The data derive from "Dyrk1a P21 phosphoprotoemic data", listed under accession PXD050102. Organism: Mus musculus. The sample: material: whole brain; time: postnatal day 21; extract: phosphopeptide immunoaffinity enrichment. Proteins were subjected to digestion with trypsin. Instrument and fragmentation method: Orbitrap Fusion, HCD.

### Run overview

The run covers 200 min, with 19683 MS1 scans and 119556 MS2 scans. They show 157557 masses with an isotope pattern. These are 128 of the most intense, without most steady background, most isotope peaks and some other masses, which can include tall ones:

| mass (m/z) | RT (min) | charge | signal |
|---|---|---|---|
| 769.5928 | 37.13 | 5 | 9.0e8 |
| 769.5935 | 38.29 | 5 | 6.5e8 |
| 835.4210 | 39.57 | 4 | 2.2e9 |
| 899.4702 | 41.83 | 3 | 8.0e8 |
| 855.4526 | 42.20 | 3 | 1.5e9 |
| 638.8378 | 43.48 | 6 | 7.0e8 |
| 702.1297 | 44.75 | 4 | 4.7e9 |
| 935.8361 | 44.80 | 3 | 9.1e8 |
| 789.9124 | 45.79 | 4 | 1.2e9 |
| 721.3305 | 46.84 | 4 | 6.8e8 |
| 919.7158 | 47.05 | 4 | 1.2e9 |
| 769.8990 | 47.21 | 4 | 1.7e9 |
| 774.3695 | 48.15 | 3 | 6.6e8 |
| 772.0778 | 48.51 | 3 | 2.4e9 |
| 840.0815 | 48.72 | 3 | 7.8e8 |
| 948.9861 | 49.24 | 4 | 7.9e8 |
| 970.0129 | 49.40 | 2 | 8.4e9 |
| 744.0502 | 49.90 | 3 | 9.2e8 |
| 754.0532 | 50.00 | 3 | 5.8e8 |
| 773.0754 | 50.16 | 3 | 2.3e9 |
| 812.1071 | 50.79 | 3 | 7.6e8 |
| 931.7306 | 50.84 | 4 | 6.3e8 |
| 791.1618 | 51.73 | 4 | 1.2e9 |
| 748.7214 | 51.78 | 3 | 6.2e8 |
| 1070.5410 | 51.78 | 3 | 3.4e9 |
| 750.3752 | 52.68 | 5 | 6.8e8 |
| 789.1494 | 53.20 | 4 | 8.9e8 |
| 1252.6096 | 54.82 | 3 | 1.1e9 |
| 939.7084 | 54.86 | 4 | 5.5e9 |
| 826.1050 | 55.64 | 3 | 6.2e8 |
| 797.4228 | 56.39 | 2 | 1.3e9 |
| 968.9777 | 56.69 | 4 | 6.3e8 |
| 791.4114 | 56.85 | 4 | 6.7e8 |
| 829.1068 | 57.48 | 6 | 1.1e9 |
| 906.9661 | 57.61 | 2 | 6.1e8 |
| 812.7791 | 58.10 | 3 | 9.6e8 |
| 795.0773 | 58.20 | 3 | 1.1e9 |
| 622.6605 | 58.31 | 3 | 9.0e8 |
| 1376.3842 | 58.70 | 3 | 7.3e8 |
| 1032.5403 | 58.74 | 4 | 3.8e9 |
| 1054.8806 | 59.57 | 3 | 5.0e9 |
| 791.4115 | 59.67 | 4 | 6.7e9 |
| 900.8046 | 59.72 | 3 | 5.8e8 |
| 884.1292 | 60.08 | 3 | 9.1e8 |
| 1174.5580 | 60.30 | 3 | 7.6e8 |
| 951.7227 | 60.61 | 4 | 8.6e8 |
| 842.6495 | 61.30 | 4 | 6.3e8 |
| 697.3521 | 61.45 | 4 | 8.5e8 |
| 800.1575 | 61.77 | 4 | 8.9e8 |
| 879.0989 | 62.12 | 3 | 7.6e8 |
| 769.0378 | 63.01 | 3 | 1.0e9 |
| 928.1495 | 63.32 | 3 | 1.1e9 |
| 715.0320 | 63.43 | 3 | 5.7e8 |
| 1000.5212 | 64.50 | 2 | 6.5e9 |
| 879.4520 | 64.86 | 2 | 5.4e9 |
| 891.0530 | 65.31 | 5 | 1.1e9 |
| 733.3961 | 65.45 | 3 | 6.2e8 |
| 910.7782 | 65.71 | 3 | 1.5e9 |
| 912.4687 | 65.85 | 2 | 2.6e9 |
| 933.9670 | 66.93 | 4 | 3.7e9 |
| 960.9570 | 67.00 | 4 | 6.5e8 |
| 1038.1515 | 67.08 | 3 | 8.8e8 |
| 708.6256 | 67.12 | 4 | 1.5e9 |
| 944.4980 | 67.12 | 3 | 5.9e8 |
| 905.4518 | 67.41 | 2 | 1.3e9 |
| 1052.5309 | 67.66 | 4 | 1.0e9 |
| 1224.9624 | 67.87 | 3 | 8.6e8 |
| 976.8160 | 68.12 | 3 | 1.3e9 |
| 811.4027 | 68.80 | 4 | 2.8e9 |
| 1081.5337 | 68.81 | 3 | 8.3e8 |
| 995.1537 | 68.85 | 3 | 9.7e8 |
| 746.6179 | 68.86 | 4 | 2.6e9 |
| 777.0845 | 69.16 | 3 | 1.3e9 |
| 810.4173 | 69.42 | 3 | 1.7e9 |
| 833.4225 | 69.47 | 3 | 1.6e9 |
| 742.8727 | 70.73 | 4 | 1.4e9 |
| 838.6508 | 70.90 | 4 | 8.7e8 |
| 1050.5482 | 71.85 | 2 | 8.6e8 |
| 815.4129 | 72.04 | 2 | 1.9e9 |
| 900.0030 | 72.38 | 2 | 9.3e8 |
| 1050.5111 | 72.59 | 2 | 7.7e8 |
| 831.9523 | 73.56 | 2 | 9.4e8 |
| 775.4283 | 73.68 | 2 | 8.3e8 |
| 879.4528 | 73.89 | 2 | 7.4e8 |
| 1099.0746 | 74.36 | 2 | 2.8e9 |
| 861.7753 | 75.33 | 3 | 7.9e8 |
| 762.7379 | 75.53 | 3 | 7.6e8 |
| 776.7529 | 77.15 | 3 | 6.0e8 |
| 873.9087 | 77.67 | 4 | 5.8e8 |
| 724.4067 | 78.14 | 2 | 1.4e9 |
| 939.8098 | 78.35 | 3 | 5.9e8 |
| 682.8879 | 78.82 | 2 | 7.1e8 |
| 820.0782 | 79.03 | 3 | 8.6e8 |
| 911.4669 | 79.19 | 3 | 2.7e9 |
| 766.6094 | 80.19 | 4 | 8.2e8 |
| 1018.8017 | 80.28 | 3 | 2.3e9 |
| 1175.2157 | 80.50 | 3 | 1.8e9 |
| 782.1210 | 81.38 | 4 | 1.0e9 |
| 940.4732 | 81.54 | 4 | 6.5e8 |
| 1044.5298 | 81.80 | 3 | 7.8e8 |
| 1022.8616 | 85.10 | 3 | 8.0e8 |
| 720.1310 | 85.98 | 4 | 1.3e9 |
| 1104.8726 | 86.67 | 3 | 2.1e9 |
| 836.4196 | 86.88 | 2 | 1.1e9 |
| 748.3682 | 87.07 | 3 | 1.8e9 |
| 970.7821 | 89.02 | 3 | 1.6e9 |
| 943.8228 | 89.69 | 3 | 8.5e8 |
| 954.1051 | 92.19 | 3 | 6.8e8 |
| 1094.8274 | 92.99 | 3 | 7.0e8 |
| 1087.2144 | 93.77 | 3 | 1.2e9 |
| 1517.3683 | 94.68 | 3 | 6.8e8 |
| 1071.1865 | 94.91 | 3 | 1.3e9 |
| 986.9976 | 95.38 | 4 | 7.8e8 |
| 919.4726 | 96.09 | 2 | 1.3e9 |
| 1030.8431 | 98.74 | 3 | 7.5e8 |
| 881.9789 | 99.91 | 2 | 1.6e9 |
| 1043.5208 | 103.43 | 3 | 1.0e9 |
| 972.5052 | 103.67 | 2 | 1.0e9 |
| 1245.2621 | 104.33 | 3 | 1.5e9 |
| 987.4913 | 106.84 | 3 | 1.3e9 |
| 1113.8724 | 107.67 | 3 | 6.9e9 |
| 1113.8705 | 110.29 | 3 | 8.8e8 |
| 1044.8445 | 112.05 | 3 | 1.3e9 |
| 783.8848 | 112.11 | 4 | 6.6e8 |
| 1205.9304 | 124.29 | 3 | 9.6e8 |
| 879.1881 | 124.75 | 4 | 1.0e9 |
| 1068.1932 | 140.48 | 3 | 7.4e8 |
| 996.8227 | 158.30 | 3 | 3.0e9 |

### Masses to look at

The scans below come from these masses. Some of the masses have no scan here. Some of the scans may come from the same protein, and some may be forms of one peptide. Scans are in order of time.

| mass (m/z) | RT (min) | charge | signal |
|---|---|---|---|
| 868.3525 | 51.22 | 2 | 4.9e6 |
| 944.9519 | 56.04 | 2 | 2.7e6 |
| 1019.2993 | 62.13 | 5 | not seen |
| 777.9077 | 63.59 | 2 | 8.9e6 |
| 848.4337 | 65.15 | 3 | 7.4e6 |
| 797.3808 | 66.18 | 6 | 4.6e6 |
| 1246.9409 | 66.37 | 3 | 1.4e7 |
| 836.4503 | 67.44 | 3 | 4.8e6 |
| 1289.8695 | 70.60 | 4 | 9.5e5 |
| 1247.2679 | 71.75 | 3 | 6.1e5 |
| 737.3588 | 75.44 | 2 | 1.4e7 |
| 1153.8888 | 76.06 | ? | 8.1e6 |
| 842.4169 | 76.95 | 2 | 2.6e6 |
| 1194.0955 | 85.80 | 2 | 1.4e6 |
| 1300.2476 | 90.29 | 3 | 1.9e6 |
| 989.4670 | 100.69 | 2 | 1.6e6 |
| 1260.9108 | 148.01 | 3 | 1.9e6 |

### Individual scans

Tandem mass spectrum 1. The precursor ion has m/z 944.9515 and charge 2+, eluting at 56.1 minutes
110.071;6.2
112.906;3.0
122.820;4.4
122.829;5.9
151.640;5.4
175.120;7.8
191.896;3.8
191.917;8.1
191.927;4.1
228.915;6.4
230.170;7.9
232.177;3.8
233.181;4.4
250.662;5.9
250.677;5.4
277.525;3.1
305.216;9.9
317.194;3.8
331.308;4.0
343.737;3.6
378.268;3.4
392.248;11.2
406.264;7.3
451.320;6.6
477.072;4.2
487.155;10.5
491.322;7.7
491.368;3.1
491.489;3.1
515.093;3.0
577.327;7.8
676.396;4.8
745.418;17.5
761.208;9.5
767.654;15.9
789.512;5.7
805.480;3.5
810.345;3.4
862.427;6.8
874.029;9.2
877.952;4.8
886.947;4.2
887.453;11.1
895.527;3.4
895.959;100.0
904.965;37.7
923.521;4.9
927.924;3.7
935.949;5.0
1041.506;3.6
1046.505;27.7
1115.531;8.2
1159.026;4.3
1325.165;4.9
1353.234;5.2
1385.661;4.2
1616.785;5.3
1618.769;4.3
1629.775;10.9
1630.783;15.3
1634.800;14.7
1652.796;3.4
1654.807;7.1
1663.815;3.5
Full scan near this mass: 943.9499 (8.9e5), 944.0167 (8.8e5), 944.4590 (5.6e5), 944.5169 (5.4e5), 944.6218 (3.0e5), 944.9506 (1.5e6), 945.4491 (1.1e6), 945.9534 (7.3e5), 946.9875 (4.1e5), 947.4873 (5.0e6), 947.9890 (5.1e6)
Marked peaks: 175.120 [y1 +R], 317.194 [y3 +AA], 862.427 [y8], 1046.505 [y10 +PS], 406.264 [b1 +[TMTpro]-T], 577.327 [b3 +GN], 676.396 [b4 +V], 1115.531 [y11-H3PO4], 1385.661 [y14-H3PO4], 745.418 [b5-H3PO4], 378.268 [a1], 895.959 [precursor-H3PO4^2+], 935.949 [precursor-H2O^2+], 305.216 [cleaved tag]
Peptide call: [TMTpro]-TGNVS[Phospho]PSGC[Carbamidomethyl]LSQAAR
Conf.: 0.99
Other contenders: none
Protein: Tumor necrosis factor alpha-induced protein 3 (Tnfaip3, Q60769)

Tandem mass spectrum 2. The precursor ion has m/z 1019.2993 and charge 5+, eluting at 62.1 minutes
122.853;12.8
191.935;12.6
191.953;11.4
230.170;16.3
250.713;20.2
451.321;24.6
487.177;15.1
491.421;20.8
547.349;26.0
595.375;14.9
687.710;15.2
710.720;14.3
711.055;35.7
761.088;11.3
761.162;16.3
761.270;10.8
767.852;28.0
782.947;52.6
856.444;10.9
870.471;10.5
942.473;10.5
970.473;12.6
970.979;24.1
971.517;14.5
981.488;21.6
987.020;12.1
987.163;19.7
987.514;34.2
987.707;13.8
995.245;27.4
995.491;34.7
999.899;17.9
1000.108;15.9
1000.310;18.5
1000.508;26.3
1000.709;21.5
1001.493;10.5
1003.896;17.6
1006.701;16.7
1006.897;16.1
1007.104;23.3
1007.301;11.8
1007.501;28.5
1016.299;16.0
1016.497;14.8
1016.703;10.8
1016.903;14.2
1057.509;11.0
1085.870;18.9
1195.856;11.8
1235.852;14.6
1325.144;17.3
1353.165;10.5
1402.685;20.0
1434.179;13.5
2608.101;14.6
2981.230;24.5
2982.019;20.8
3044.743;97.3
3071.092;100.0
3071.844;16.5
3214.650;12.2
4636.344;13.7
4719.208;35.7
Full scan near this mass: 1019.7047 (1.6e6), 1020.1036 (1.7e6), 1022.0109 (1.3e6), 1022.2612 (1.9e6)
Marked peaks: 451.321 [y1 +K[TMTpro]], 595.375 [y3 +GS], 870.471 [y5 +QM[Oxidation]], 971.517 [y6 +T], 1402.685 [y10], 547.349 [b4^2+], 782.947 [b9^2+], 687.710 [b14^3+]
Peptide call: [TMTpro]-NIEK[TMTpro]PTGTDPAGRDS[Phospho]PIQSC[Carbamidomethyl]QDLTPVSHSQSETQM[Oxidation]GSK[TMTpro]
Conf.: 0.30
Other contenders: [TMTpro]-NIEK[TMTpro]PTGTDPAGRDSPIQSC[Carbamidomethyl]QDLT[Phospho]PVSHSQSETQM[Oxidation]GSK[TMTpro] (confidence 0.15); [TMTpro]-NIEK[TMTpro]PTGTDPAGRDSPIQS[Phospho]C[Carbamidomethyl]QDLTPVSHSQSETQM[Oxidation]GSK[TMTpro] (confidence 0.05); [TMTpro]-NIEK[TMTpro]PTGTDPAGRDSPIQSC[Carbamidomethyl]QDLTPVS[Phospho]HSQSETQM[Oxidation]GSK[TMTpro] (confidence 0.05); none of these (confidence 0.45)
Protein: Netrin receptor DCC (Dcc, P70211), if the peptide is right

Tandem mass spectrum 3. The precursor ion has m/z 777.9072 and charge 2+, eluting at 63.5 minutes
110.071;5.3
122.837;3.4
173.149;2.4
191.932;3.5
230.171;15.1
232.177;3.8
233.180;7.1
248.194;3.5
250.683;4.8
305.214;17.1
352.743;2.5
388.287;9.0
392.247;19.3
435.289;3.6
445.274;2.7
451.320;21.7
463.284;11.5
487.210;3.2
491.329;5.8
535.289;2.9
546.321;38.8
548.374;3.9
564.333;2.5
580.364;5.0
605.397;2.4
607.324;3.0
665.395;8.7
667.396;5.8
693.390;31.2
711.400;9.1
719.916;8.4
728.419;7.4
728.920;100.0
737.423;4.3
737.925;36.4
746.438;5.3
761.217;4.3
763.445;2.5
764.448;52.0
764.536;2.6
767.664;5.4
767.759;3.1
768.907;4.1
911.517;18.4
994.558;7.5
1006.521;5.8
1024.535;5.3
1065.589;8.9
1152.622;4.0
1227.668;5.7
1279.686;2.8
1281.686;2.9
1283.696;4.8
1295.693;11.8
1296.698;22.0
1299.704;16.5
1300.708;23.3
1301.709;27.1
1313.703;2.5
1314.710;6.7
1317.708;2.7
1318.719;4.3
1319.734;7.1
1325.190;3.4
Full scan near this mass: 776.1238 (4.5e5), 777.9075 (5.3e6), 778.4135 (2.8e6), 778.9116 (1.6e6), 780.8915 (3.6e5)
Marked peaks: 451.320 [y1 +K[TMTpro]], 580.364 [y2 +E], 667.396 [y3 +S], 764.448 [y4 +P], 911.517 [y5 +F], 392.247 [b1 +[TMTpro]-S], 463.284 [b2 +A], 746.438 [y4-H2O], 994.558 [y6-H3PO4], 1065.589 [y7-H3PO4], 445.274 [b2-H2O], 546.321 [b3-H3PO4], 693.390 [b4-H3PO4], 1006.521 [b7-H3PO4], 435.289 [a2], 728.920 [precursor-H3PO4^2+], 768.907 [precursor-H2O^2+], 305.214 [cleaved tag]
Peptide call: [TMTpro]-SAT[Phospho]FPSEK[TMTpro]
Conf.: 0.99
Other contenders: none
Protein: Ras-specific guanine nucleotide-releasing factor RalGPS1 (Ralgps1, A2AR50)

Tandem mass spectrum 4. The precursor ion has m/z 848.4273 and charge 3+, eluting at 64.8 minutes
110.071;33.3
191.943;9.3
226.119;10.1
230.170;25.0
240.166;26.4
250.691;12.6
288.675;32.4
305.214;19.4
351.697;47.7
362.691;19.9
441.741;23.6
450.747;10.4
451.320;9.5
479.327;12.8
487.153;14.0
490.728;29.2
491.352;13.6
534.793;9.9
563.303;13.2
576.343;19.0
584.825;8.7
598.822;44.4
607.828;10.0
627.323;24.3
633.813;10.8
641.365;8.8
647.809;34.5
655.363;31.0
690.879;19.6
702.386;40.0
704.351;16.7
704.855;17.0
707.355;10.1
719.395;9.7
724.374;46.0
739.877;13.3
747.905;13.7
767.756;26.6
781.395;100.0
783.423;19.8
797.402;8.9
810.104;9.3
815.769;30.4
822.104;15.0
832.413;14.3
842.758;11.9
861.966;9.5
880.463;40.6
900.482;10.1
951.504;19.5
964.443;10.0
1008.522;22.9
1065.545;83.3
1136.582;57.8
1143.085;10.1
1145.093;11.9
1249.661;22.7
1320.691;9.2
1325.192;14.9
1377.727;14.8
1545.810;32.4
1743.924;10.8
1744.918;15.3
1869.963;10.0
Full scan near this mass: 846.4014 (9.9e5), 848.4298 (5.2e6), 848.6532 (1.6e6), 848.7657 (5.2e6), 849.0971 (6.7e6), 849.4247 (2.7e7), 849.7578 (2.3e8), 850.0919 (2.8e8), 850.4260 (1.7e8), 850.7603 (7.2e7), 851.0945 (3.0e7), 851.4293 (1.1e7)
Marked peaks: 627.323 [y7], 724.374 [y8 +P], 362.691 [y8^2+], 781.395 [y9 +G], 880.463 [y10 +V], 951.504 [y11 +A], 1008.522 [y12 +G], 1065.545 [y13 +G], 1136.582 [y14 +A], 1249.661 [y15 +L], 1377.727 [y17 +GA], 1545.810 [y19 +PA], 1743.924 [y21 +PT], 576.343 [b2 +[TMTpro]-RN[Deamidated]], 288.675 [b2^2+], 647.809 [b10^2+], 704.351 [b11^2+ +L], 739.877 [b12^2+ +A], 832.413 [b15^2+ +GGA], 1869.963 [y23-H3PO4], 702.386 [b4-H3PO4], 351.697 [b4-H3PO4^2+], 900.482 [b6-H3PO4], 450.747 [b6-H3PO4^2+], 490.728 [b6-H2O^2+], 534.793 [b8-H3PO4^2+], 563.303 [b9-H3PO4^2+], 598.822 [b10-H3PO4^2+], 655.363 [b11-H3PO4^2+], 690.879 [b12-H3PO4^2+], 719.395 [b13-H3PO4^2+], 747.905 [b14-H3PO4^2+], 783.423 [b15-H3PO4^2+], 815.769 [precursor-H3PO4^3+], 842.758 [precursor-NH3^3+], 226.119 [int PAG], 305.214 [cleaved tag], 704.855 [b11^2+ M+1], 1744.918 [y21 M+1]
Peptide call: [TMTpro]-RN[Deamidated]GS[Phospho]PTPAGALAGGAVGPPGGPGSR
Conf.: 0.90
Other contenders: none
Protein: Protein FAM117B (Fam117b, Q3U3E2)

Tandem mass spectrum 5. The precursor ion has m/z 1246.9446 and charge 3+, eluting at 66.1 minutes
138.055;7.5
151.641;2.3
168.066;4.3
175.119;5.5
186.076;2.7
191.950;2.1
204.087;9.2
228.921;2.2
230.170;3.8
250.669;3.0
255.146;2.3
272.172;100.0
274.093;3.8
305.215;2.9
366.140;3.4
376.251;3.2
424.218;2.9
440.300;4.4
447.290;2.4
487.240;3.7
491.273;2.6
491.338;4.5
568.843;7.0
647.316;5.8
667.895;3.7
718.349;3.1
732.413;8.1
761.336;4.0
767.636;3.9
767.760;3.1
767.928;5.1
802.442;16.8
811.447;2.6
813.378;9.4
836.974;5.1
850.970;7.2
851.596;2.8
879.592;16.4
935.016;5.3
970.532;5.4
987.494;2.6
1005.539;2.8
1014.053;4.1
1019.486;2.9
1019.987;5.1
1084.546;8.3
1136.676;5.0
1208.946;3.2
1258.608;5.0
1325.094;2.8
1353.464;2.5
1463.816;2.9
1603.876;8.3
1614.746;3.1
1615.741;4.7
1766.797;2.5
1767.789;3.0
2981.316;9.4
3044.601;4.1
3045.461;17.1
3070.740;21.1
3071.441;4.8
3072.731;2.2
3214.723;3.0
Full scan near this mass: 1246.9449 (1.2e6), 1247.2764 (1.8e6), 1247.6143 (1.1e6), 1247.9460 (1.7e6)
Marked peaks: 175.119 [y1 +R], 272.172 [y2 +P], 647.316 [y5 +PYD], 718.349 [y6 +A], 987.494 [y9 +PAT], 1084.546 [y10 +P], 1258.608 [y12 +SS], 1614.746 [y16], 1019.486 [y21^2+], 376.251 [b1 +[TMTpro]-A], 447.290 [b2 +A], 879.592 [b3 +K[TMTpro]], 440.300 [b3^2+], 1136.676 [b5 +PC[Carbamidomethyl]], 568.843 [b5^2+], 667.895 [b7^2+ +PT], 1463.816 [b8 +E], 732.413 [b8^2+], 767.928 [b9^2+ +A], 255.146 [y2-NH3], 1603.876 [b10-H3PO4], 802.442 [b10-H3PO4^2+], 850.970 [b11-H3PO4^2+], 935.016 [b13-H3PO4^2+], 970.532 [b14-H3PO4^2+], 1014.053 [b15-H3PO4^2+], 851.596 [a3], 424.218 [int PPAAS], 305.215 [cleaved tag], 1019.987 [y21^2+ M+1], 1615.741 [y16 M+1]
Peptide call: [TMTpro]-AAK[TMTpro]PC[Carbamidomethyl]PTEAS[Phospho]PPAASPSGDSSPPATAPYDPR
Conf.: 0.99
Other contenders: none
Protein: Zinc finger CCCH domain-containing protein 4 (Zc3h4, Q6ZPZ3)

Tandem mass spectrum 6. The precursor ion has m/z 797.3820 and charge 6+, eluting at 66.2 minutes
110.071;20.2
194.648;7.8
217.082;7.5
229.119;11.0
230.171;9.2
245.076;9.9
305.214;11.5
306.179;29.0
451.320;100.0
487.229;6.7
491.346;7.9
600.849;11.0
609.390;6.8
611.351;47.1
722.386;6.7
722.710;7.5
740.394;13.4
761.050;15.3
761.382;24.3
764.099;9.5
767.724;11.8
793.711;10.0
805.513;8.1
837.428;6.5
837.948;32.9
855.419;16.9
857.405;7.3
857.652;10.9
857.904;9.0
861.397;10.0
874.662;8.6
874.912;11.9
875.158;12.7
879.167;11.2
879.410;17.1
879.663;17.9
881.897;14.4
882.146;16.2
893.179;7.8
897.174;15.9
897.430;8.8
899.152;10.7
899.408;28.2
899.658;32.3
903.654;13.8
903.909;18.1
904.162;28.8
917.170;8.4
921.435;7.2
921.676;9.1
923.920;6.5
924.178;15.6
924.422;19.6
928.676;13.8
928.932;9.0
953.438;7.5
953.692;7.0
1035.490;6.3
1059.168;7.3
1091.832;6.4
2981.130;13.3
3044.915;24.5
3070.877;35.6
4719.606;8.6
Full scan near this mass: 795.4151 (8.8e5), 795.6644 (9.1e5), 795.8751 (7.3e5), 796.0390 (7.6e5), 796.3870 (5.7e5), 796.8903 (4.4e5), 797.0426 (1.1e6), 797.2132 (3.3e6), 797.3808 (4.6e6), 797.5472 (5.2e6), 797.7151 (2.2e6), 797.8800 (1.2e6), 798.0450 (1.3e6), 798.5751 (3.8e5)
Marked peaks: no ion series assigned
Peptide call: unidentified

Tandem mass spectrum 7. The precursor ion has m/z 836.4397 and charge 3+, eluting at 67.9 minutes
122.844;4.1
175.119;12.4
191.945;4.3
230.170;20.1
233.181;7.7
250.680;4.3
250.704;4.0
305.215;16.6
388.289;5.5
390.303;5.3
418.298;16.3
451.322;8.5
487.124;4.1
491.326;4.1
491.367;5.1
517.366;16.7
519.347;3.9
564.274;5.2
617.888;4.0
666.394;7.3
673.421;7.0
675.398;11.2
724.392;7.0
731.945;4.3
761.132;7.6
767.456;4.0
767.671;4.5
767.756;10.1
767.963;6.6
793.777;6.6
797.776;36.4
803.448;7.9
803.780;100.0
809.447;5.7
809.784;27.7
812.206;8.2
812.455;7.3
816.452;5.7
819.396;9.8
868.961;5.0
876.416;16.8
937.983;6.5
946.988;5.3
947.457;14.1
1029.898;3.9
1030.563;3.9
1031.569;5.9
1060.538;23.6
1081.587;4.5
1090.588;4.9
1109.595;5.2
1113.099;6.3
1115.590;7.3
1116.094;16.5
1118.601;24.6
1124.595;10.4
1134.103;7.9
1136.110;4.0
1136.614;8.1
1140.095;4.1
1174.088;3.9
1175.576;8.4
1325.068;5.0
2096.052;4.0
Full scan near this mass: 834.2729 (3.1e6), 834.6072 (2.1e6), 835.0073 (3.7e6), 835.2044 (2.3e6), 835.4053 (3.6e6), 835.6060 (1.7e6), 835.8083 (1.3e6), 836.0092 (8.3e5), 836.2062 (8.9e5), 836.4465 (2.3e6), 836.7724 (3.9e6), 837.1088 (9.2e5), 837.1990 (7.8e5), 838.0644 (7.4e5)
Marked peaks: 175.119 [y1 +R], 564.274 [y6], 819.396 [y9 +PSA], 876.416 [y10 +G], 947.457 [y11 +A], 1060.538 [y12 +L], 1175.576 [y13 +D], 868.961 [y15^2+ +K[TMTpro]E], 418.298 [b1 +[TMTpro]-L], 517.366 [b2 +V], 724.392 [b7^2+], 816.452 [b9^2+ +LA], 946.988 [y17-H3PO4^2+], 673.421 [b4-H3PO4], 617.888 [b6-H3PO4^2+], 675.398 [b7-H3PO4^2+], 731.945 [b8-H3PO4^2+], 767.456 [b9-H3PO4^2+], 390.303 [a1], 803.780 [precursor-H3PO4^3+], 305.215 [cleaved tag], 767.963 [b9-H3PO4^2+ M+1]
Peptide call: [TMTpro]-LVSS[Phospho]K[TMTpro]EDLAGPSAGSSSAR
Conf.: 0.75
Other contenders: [TMTpro]-LVS[Phospho]SK[TMTpro]EDLAGPSAGSSSAR (confidence 0.25)
Protein: Ras-specific guanine nucleotide-releasing factor RalGPS1 (Ralgps1, A2AR50)

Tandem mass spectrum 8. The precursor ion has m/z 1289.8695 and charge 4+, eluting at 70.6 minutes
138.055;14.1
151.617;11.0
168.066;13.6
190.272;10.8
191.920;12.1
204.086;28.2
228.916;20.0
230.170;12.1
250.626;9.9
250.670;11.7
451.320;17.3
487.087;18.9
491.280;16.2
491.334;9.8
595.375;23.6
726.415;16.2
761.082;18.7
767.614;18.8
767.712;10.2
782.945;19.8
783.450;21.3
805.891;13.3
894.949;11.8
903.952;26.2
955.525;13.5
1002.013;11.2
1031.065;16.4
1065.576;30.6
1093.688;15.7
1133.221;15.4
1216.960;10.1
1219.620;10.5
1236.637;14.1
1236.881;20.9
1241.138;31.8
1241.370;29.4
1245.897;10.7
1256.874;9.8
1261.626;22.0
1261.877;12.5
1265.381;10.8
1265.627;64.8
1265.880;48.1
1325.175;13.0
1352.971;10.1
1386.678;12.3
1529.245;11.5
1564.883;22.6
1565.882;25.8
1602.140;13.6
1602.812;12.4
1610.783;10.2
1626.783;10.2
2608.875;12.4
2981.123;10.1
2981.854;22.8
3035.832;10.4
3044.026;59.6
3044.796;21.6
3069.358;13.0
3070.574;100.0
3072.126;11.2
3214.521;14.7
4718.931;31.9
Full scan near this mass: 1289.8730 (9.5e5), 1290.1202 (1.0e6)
Marked peaks: 451.320 [y1 +K[TMTpro]], 595.375 [y3 +GS], 726.415 [y4 +M], 955.525 [y6 +TQ], 1386.678 [y10], 1610.783 [y12 +SH], 805.891 [y12^2+], 903.952 [y14^2+ +PV], 1093.688 [b4], 1564.883 [b9], 782.945 [b9^2+], 1031.065 [b14^2+], 894.949 [y14-H2O^2+], 1002.013 [y16-H3PO4^2+], 1065.576 [b15-H3PO4^2+], 1626.783 [b24-H3PO4^2+], 1265.381 [precursor-H3PO4^4+], 783.450 [b9^2+ M+1], 1565.882 [b9 M+1]
Peptide call: [TMTpro]-NIEK[TMTpro]PTGTDPAGRDS[Phospho]PIQSC[Carbamidomethyl]QDLT[Phospho]PVSHSQSETQMGSK[TMTpro]
Conf.: 0.85
Other contenders: none of these (confidence 0.15)
Protein: Netrin receptor DCC (Dcc, P70211)

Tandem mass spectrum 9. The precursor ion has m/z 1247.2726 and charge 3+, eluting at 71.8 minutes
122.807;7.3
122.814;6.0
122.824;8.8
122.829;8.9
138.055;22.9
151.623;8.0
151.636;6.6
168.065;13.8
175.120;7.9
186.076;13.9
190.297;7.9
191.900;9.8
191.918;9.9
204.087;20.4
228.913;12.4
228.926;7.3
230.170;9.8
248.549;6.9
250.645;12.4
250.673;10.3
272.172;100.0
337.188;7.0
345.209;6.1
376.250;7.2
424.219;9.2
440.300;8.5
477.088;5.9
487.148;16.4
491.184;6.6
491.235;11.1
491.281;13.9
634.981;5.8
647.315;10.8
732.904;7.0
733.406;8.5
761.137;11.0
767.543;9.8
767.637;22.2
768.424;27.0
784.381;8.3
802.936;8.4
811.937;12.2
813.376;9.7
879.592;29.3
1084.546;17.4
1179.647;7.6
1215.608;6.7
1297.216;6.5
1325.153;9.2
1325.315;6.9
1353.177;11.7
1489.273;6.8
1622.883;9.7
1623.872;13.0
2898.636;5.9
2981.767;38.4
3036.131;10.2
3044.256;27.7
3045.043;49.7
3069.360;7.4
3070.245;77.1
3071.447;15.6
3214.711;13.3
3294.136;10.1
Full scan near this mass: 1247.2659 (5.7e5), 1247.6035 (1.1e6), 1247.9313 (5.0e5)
Marked peaks: 175.120 [y1 +R], 272.172 [y2 +P], 647.315 [y5 +PYD], 1084.546 [y10], 376.250 [b1 +[TMTpro]-A], 879.592 [b3 +AK[TMTpro]], 440.300 [b3^2+], 802.936 [b10-NH3^2+], 337.188 [int PPAA], 424.219 [int PPAAS]
Peptide call: [TMTpro]-AAK[TMTpro]PC[Carbamidomethyl]PTEASPPAASPSGDSS[Phospho]PPATAPYDPR via the M+1 peak
Conf.: 0.20
Other contenders: [TMTpro]-AAK[TMTpro]PC[Carbamidomethyl]PTEAS[Phospho]PPAASPSGDSSPPATAPYDPR via the M+1 peak (confidence 0.20); [TMTpro]-AAK[TMTpro]PC[Carbamidomethyl]PTEASPPAAS[Phospho]PSGDSSPPATAPYDPR via the M+1 peak (confidence 0.05); none of these (confidence 0.55)
Protein: Zinc finger CCCH domain-containing protein 4 (Zc3h4, Q6ZPZ3), if the peptide is right

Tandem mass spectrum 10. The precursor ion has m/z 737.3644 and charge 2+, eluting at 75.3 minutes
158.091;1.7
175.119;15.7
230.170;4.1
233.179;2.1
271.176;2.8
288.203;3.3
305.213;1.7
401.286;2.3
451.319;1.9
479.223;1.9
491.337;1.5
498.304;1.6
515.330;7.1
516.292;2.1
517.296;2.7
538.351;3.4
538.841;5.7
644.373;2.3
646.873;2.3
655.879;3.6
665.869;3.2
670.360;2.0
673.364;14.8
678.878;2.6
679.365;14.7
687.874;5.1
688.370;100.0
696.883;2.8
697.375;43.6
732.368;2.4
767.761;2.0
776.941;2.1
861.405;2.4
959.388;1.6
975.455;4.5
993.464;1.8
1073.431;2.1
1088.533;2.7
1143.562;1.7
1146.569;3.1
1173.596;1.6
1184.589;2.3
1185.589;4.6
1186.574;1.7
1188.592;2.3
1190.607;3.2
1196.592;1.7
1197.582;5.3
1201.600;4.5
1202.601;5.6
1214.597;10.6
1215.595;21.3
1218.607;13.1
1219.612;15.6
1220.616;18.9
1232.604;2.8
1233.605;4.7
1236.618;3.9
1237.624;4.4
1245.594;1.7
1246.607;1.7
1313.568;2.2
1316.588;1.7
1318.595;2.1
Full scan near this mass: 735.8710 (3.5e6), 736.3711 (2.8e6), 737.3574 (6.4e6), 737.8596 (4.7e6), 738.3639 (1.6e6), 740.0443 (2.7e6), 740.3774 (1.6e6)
Marked peaks: 175.119 [y1 +R], 288.203 [y2 +L], 401.286 [y3 +I], 515.330 [y4 +N], 959.388 [b5], 1073.431 [b6 +N], 158.091 [y1-NH3], 271.176 [y2-NH3], 498.304 [y4-NH3], 975.455 [b6-H3PO4], 688.370 [precursor-H3PO4^2+], 305.213 [cleaved tag]
Peptide call: [TMTpro]-S[Phospho]NQMNNILR
Conf.: 0.60
Other contenders: none of these (confidence 0.40)
Protein: Ras-specific guanine nucleotide-releasing factor RalGPS1 (Ralgps1, A2AR50), if the peptide is right

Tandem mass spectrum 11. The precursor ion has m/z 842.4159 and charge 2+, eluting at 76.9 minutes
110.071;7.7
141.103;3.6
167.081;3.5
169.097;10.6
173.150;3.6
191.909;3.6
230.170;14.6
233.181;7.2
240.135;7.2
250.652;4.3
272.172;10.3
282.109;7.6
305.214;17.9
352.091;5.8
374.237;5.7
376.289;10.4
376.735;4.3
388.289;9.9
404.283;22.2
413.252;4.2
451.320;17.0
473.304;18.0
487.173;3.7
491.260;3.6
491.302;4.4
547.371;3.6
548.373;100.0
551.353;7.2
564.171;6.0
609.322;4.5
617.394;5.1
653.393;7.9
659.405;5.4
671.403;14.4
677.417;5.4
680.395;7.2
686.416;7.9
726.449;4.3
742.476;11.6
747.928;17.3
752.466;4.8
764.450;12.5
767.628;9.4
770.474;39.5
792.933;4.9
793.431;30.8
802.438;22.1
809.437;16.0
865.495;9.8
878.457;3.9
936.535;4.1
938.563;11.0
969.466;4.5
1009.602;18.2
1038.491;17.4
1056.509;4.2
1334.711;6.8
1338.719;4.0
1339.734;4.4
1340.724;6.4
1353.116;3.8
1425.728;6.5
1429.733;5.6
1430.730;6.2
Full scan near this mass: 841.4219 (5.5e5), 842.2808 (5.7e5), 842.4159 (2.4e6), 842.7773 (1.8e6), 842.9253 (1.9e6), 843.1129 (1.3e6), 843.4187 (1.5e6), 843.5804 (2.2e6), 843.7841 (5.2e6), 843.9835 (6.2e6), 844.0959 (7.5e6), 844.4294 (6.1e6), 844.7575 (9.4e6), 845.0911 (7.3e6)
Marked peaks: 451.320 [y1 +K[TMTpro]], 548.373 [y2 +P], 404.283 [b1 +[TMTpro]-V], 551.353 [b2 +F], 680.395 [b3 +E], 809.437 [b4 +E], 969.466 [b5 +C[Carbamidomethyl]], 617.394 [y3-H3PO4], 1038.491 [b6-H3PO4], 376.289 [a1], 793.431 [precursor-H3PO4^2+], 305.214 [cleaved tag]
Peptide call: [TMTpro]-VFEEC[Carbamidomethyl]S[Phospho]PK[TMTpro]
Conf.: 0.99
Other contenders: none
Protein: Protein FAM117B (Fam117b, Q3U3E2)

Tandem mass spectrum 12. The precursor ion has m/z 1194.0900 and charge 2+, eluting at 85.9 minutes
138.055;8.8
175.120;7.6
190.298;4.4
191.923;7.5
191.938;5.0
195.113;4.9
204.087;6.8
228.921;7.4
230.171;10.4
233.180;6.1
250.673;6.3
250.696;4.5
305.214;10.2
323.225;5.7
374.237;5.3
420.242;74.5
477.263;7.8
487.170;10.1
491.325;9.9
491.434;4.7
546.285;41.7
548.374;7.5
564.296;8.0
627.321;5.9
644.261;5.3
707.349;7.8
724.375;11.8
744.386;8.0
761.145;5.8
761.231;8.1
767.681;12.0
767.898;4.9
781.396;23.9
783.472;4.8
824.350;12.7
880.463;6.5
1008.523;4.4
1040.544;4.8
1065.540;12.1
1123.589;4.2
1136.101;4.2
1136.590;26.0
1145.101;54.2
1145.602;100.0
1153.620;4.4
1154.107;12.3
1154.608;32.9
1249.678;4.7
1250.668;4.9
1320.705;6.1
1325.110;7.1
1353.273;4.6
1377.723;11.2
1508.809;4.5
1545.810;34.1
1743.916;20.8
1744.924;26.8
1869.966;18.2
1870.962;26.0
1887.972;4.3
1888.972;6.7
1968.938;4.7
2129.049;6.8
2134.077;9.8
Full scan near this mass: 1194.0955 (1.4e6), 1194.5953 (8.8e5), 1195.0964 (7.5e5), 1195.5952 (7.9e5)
Against scan 4, the neutral mass is about 156.09 Da lighter. The peaks in common include scan 4's y9, y10, y12, y13, y14, y17, y19 and y21. Shifted by that mass: scan 4's b2 to 420.242 (b1 here).
Marked peaks: 175.120 [y1 +R], 627.321 [y7], 724.375 [y8 +P], 781.396 [y9 +G], 880.463 [y10 +V], 1008.523 [y12 +GA], 1065.540 [y13 +G], 1136.590 [y14 +A], 1320.705 [y16 +AL], 1377.723 [y17 +G], 1545.810 [y19 +PA], 1743.916 [y21 +PT], 420.242 [b1 +[TMTpro]-N[Deamidated]], 477.263 [b2 +G], 644.261 [b3 +S[Phospho]], 707.349 [y8-NH3], 1869.966 [y23-H3PO4], 546.285 [b3-H3PO4], 744.386 [b5-H3PO4], 824.350 [b5-H2O], 1040.544 [b9-H3PO4], 1153.620 [b10-H3PO4], 1508.809 [b15-H3PO4], 1145.101 [precursor-H3PO4^2+], 195.113 [int PP], 305.214 [cleaved tag], 1145.602 [precursor-H3PO4^2+ M+1], 1744.924 [y21 M+1], 1870.962 [y23-H3PO4 M+1]
Peptide call: [TMTpro]-N[Deamidated]GS[Phospho]PTPAGALAGGAVGPPGGPGSR
Conf.: 0.90
Other contenders: none
Protein: Protein FAM117B (Fam117b, Q3U3E2)

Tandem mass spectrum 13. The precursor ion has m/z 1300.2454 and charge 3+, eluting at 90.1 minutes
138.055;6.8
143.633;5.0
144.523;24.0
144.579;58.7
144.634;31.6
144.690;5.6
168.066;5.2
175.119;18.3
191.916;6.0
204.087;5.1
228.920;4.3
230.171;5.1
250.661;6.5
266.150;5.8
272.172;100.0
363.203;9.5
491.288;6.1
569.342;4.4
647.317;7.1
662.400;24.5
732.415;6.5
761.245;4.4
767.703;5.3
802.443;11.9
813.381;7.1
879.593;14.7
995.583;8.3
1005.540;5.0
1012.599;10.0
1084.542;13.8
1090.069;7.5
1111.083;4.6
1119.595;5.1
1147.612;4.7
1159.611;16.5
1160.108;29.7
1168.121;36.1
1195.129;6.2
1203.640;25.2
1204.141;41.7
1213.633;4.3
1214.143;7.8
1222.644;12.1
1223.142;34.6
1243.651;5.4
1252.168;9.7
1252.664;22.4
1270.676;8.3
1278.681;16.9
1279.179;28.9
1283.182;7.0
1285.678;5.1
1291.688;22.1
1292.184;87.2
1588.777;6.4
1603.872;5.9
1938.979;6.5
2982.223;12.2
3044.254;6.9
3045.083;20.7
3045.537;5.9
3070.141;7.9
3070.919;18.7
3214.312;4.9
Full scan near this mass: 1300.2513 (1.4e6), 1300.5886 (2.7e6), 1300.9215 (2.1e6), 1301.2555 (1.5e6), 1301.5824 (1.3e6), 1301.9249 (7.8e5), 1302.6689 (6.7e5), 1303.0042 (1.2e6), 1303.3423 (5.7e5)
Marked peaks: 175.119 [y1 +R], 272.172 [y2 +P], 647.317 [y5 +PYD], 1084.542 [y10], 879.593 [b3 +[TMTpro]-AAK[TMTpro]], 732.415 [b8^2+], 1603.872 [b10-H3PO4], 802.443 [b10-H3PO4^2+]
Peptide call: [TMTpro]-AAK[TMTpro]PC[Carbamidomethyl]PTEAS[Phospho]PPAAS[Phospho]PSGDSS[Phospho]PPATAPYDPR
Conf.: 0.30
Other contenders: [TMTpro]-AAK[TMTpro]PC[Carbamidomethyl]PTEAS[Phospho]PPAASPSGDS[Phospho]S[Phospho]PPATAPYDPR (confidence 0.10); [TMTpro]-AAK[TMTpro]PC[Carbamidomethyl]PTEAS[Phospho]PPAASPS[Phospho]GDSS[Phospho]PPATAPYDPR (confidence 0.05); [TMTpro]-AAK[TMTpro]PC[Carbamidomethyl]PTEAS[Phospho]PPAAS[Phospho]PSGDS[Phospho]SPPATAPYDPR (confidence 0.05); none of these (confidence 0.50)
Protein: Zinc finger CCCH domain-containing protein 4 (Zc3h4, Q6ZPZ3), if the peptide is right

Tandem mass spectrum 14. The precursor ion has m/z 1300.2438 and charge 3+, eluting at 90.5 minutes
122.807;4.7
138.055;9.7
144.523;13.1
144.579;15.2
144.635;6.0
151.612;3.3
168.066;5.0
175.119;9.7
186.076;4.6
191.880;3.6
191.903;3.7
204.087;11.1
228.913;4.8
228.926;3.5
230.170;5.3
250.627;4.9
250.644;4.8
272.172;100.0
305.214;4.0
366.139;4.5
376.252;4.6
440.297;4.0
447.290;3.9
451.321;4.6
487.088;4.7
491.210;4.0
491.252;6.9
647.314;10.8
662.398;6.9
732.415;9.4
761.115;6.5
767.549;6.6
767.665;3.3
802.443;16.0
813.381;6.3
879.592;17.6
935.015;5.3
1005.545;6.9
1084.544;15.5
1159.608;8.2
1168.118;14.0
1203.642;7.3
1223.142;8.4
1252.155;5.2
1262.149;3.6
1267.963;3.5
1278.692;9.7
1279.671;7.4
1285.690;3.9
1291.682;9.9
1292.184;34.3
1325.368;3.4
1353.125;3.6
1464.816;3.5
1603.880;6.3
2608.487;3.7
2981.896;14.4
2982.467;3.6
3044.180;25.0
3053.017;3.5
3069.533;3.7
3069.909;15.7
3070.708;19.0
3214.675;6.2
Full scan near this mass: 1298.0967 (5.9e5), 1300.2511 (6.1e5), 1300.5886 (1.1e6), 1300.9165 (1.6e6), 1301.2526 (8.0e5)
Marked peaks: 175.119 [y1 +R], 272.172 [y2 +P], 647.314 [y5 +PYD], 1084.544 [y10], 376.252 [b1 +[TMTpro]-A], 447.290 [b2 +A], 879.592 [b3 +K[TMTpro]], 440.297 [b3^2+], 732.415 [b8^2+], 1603.880 [b10-H3PO4], 802.443 [b10-H3PO4^2+], 935.015 [b13-H3PO4^2+], 305.214 [cleaved tag]
Peptide call: [TMTpro]-AAK[TMTpro]PC[Carbamidomethyl]PTEAS[Phospho]PPAAS[Phospho]PSGDSS[Phospho]PPATAPYDPR
Conf.: 0.40
Other contenders: [TMTpro]-AAK[TMTpro]PC[Carbamidomethyl]PTEAS[Phospho]PPAASPSGDS[Phospho]S[Phospho]PPATAPYDPR (confidence 0.20); [TMTpro]-AAK[TMTpro]PC[Carbamidomethyl]PTEAS[Phospho]PPAASPS[Phospho]GDSS[Phospho]PPATAPYDPR (confidence 0.10); [TMTpro]-AAK[TMTpro]PC[Carbamidomethyl]PTEAS[Phospho]PPAAS[Phospho]PSGDS[Phospho]SPPATAPYDPR (confidence 0.05); none of these (confidence 0.25)
Protein: Zinc finger CCCH domain-containing protein 4 (Zc3h4, Q6ZPZ3), if the peptide is right

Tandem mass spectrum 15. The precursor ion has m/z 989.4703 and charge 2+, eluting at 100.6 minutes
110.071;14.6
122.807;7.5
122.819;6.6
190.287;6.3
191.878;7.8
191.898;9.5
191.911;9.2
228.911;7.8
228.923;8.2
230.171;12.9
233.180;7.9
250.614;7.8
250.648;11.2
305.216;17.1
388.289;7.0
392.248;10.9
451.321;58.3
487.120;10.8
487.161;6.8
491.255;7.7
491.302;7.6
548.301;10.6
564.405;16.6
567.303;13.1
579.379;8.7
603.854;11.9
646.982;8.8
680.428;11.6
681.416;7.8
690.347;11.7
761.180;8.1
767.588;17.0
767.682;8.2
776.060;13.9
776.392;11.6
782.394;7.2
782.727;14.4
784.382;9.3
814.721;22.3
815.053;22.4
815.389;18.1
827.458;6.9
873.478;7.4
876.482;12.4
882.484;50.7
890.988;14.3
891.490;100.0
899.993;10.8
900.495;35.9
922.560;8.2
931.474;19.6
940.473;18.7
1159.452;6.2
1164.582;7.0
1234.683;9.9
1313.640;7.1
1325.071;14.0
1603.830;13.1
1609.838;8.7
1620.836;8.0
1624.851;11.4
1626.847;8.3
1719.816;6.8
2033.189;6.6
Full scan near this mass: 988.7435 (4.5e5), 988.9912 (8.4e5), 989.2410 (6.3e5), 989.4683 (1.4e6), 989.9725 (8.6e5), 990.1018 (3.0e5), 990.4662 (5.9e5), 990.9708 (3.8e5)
Marked peaks: 451.321 [y1 +K[TMTpro]], 564.405 [y2 +L], 922.560 [y5 +TEQ], 392.248 [b1 +[TMTpro]-S], 1234.683 [y8-H3PO4], 548.301 [b3-H3PO4], 940.473 [precursor-H3PO4^2+], 305.216 [cleaved tag]
Peptide call: [TMTpro]-SSS[Phospho]WGS[Phospho]TEQLK[TMTpro]
Conf.: 0.50
Other contenders: [TMTpro]-SS[Phospho]SWGS[Phospho]TEQLK[TMTpro] (confidence 0.30); none of these (confidence 0.20)
Protein: Protein FAM117B (Fam117b, Q3U3E2)

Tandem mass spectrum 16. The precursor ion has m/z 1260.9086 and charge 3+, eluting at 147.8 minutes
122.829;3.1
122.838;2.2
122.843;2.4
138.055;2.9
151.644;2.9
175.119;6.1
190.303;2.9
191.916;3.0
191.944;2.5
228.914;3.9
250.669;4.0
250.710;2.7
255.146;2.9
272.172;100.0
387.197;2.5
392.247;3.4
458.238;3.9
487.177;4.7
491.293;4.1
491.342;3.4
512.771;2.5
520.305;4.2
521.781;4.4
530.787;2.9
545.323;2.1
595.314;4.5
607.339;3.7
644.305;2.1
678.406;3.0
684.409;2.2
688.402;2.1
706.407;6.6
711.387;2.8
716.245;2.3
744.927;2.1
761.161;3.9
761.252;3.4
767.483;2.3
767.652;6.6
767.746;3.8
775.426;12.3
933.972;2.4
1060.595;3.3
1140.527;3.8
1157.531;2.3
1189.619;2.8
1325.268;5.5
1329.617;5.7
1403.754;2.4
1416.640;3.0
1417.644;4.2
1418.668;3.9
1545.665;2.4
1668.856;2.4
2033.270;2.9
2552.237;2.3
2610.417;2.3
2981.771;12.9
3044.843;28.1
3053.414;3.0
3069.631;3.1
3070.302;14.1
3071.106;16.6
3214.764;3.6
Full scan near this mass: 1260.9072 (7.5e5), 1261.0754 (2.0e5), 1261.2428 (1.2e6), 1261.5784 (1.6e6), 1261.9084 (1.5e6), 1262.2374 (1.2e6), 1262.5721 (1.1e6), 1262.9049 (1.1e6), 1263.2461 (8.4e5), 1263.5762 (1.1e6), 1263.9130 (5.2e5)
Marked peaks: 175.119 [y1 +R], 272.172 [y2 +P], 387.197 [y3 +D], 458.238 [y4 +A], 684.409 [y6 +LL], 1329.617 [y12], 1416.640 [y13 +S], 1545.665 [y14 +E], 392.247 [b1 +[TMTpro]-S], 520.305 [b2 +Q], 607.339 [b3 +S], 706.407 [b4 +V], 1418.668 [b10], 255.146 [y2-NH3], 688.402 [b4-H2O], 775.426 [b5-H3PO4], 1140.527 [b8-H2O], 1417.644 [y13 M+1]
Peptide call: [TMTpro]-SQSVS[Phospho]PTSFLTISNEGSEESPC[Carbamidomethyl]SADDLLADPR
Conf.: 0.85
Other contenders: none of these (confidence 0.15)
Protein: Protein FAM117B (Fam117b, Q3U3E2)

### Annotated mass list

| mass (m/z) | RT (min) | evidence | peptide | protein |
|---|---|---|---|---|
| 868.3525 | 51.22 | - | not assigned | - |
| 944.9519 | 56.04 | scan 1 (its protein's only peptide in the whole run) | [TMTpro]-TGNVS[Phospho]PSGC[Carbamidomethyl]LSQAAR | Tnfaip3 (rests on one peptide) |
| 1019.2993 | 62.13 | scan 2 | [TMTpro]-NIEK[TMTpro]PTGTDPAGRDS[Phospho]PIQSC[Carbamidomethyl]QDLTPVSHSQSETQM[Oxidation]GSK[TMTpro] (only a guess) | Dcc, if the peptide is right |
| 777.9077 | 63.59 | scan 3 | [TMTpro]-SAT[Phospho]FPSEK[TMTpro] | Ralgps1 |
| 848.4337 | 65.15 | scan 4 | [TMTpro]-RN[Deamidated]GS[Phospho]PTPAGALAGGAVGPPGGPGSR | Fam117b |
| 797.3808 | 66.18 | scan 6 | not assigned | - |
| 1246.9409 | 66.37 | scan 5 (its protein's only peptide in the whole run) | [TMTpro]-AAK[TMTpro]PC[Carbamidomethyl]PTEAS[Phospho]PPAASPSGDSSPPATAPYDPR | Zc3h4 (rests on one peptide) |
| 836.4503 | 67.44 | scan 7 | [TMTpro]-LVSS[Phospho]K[TMTpro]EDLAGPSAGSSSAR (site uncertain) | Ralgps1 |
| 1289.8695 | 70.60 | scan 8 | [TMTpro]-NIEK[TMTpro]PTGTDPAGRDS[Phospho]PIQSC[Carbamidomethyl]QDLT[Phospho]PVSHSQSETQMGSK[TMTpro] | Dcc |
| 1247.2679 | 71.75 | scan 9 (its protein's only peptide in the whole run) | [TMTpro]-AAK[TMTpro]PC[Carbamidomethyl]PTEASPPAASPSGDSS[Phospho]PPATAPYDPR via the M+1 peak (only a guess) | Zc3h4, if the peptide is right (rests on one peptide) |
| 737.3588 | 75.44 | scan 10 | [TMTpro]-S[Phospho]NQMNNILR (uncertain) | Ralgps1, if the peptide is right |
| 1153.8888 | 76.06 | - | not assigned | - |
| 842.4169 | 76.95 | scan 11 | [TMTpro]-VFEEC[Carbamidomethyl]S[Phospho]PK[TMTpro] | Fam117b |
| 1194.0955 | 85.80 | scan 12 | [TMTpro]-N[Deamidated]GS[Phospho]PTPAGALAGGAVGPPGGPGSR | Fam117b |
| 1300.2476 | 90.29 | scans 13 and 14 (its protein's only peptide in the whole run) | [TMTpro]-AAK[TMTpro]PC[Carbamidomethyl]PTEAS[Phospho]PPAAS[Phospho]PSGDSS[Phospho]PPATAPYDPR (only a guess) | Zc3h4, if the peptide is right (rests on one peptide) |
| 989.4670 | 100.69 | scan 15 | [TMTpro]-SSS[Phospho]WGS[Phospho]TEQLK[TMTpro] (site uncertain) | Fam117b |
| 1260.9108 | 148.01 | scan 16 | [TMTpro]-SQSVS[Phospho]PTSFLTISNEGSEESPC[Carbamidomethyl]SADDLLADPR | Fam117b |

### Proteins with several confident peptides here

- Scans 3 and 7: 2 peptides of Ras-specific guanine nucleotide-releasing factor RalGPS1 (Ralgps1, A2AR50). These scans cover residues 295-313 and 358-365 of its 585 residues. Scan 10 may belong here too.
- Scans 4, 11, 12, 15 and 16: 5 peptides of Protein FAM117B (Fam117b, Q3U3E2). These scans cover residues 7-31, 266-276, 405-436 and 474-481 of its 584 residues.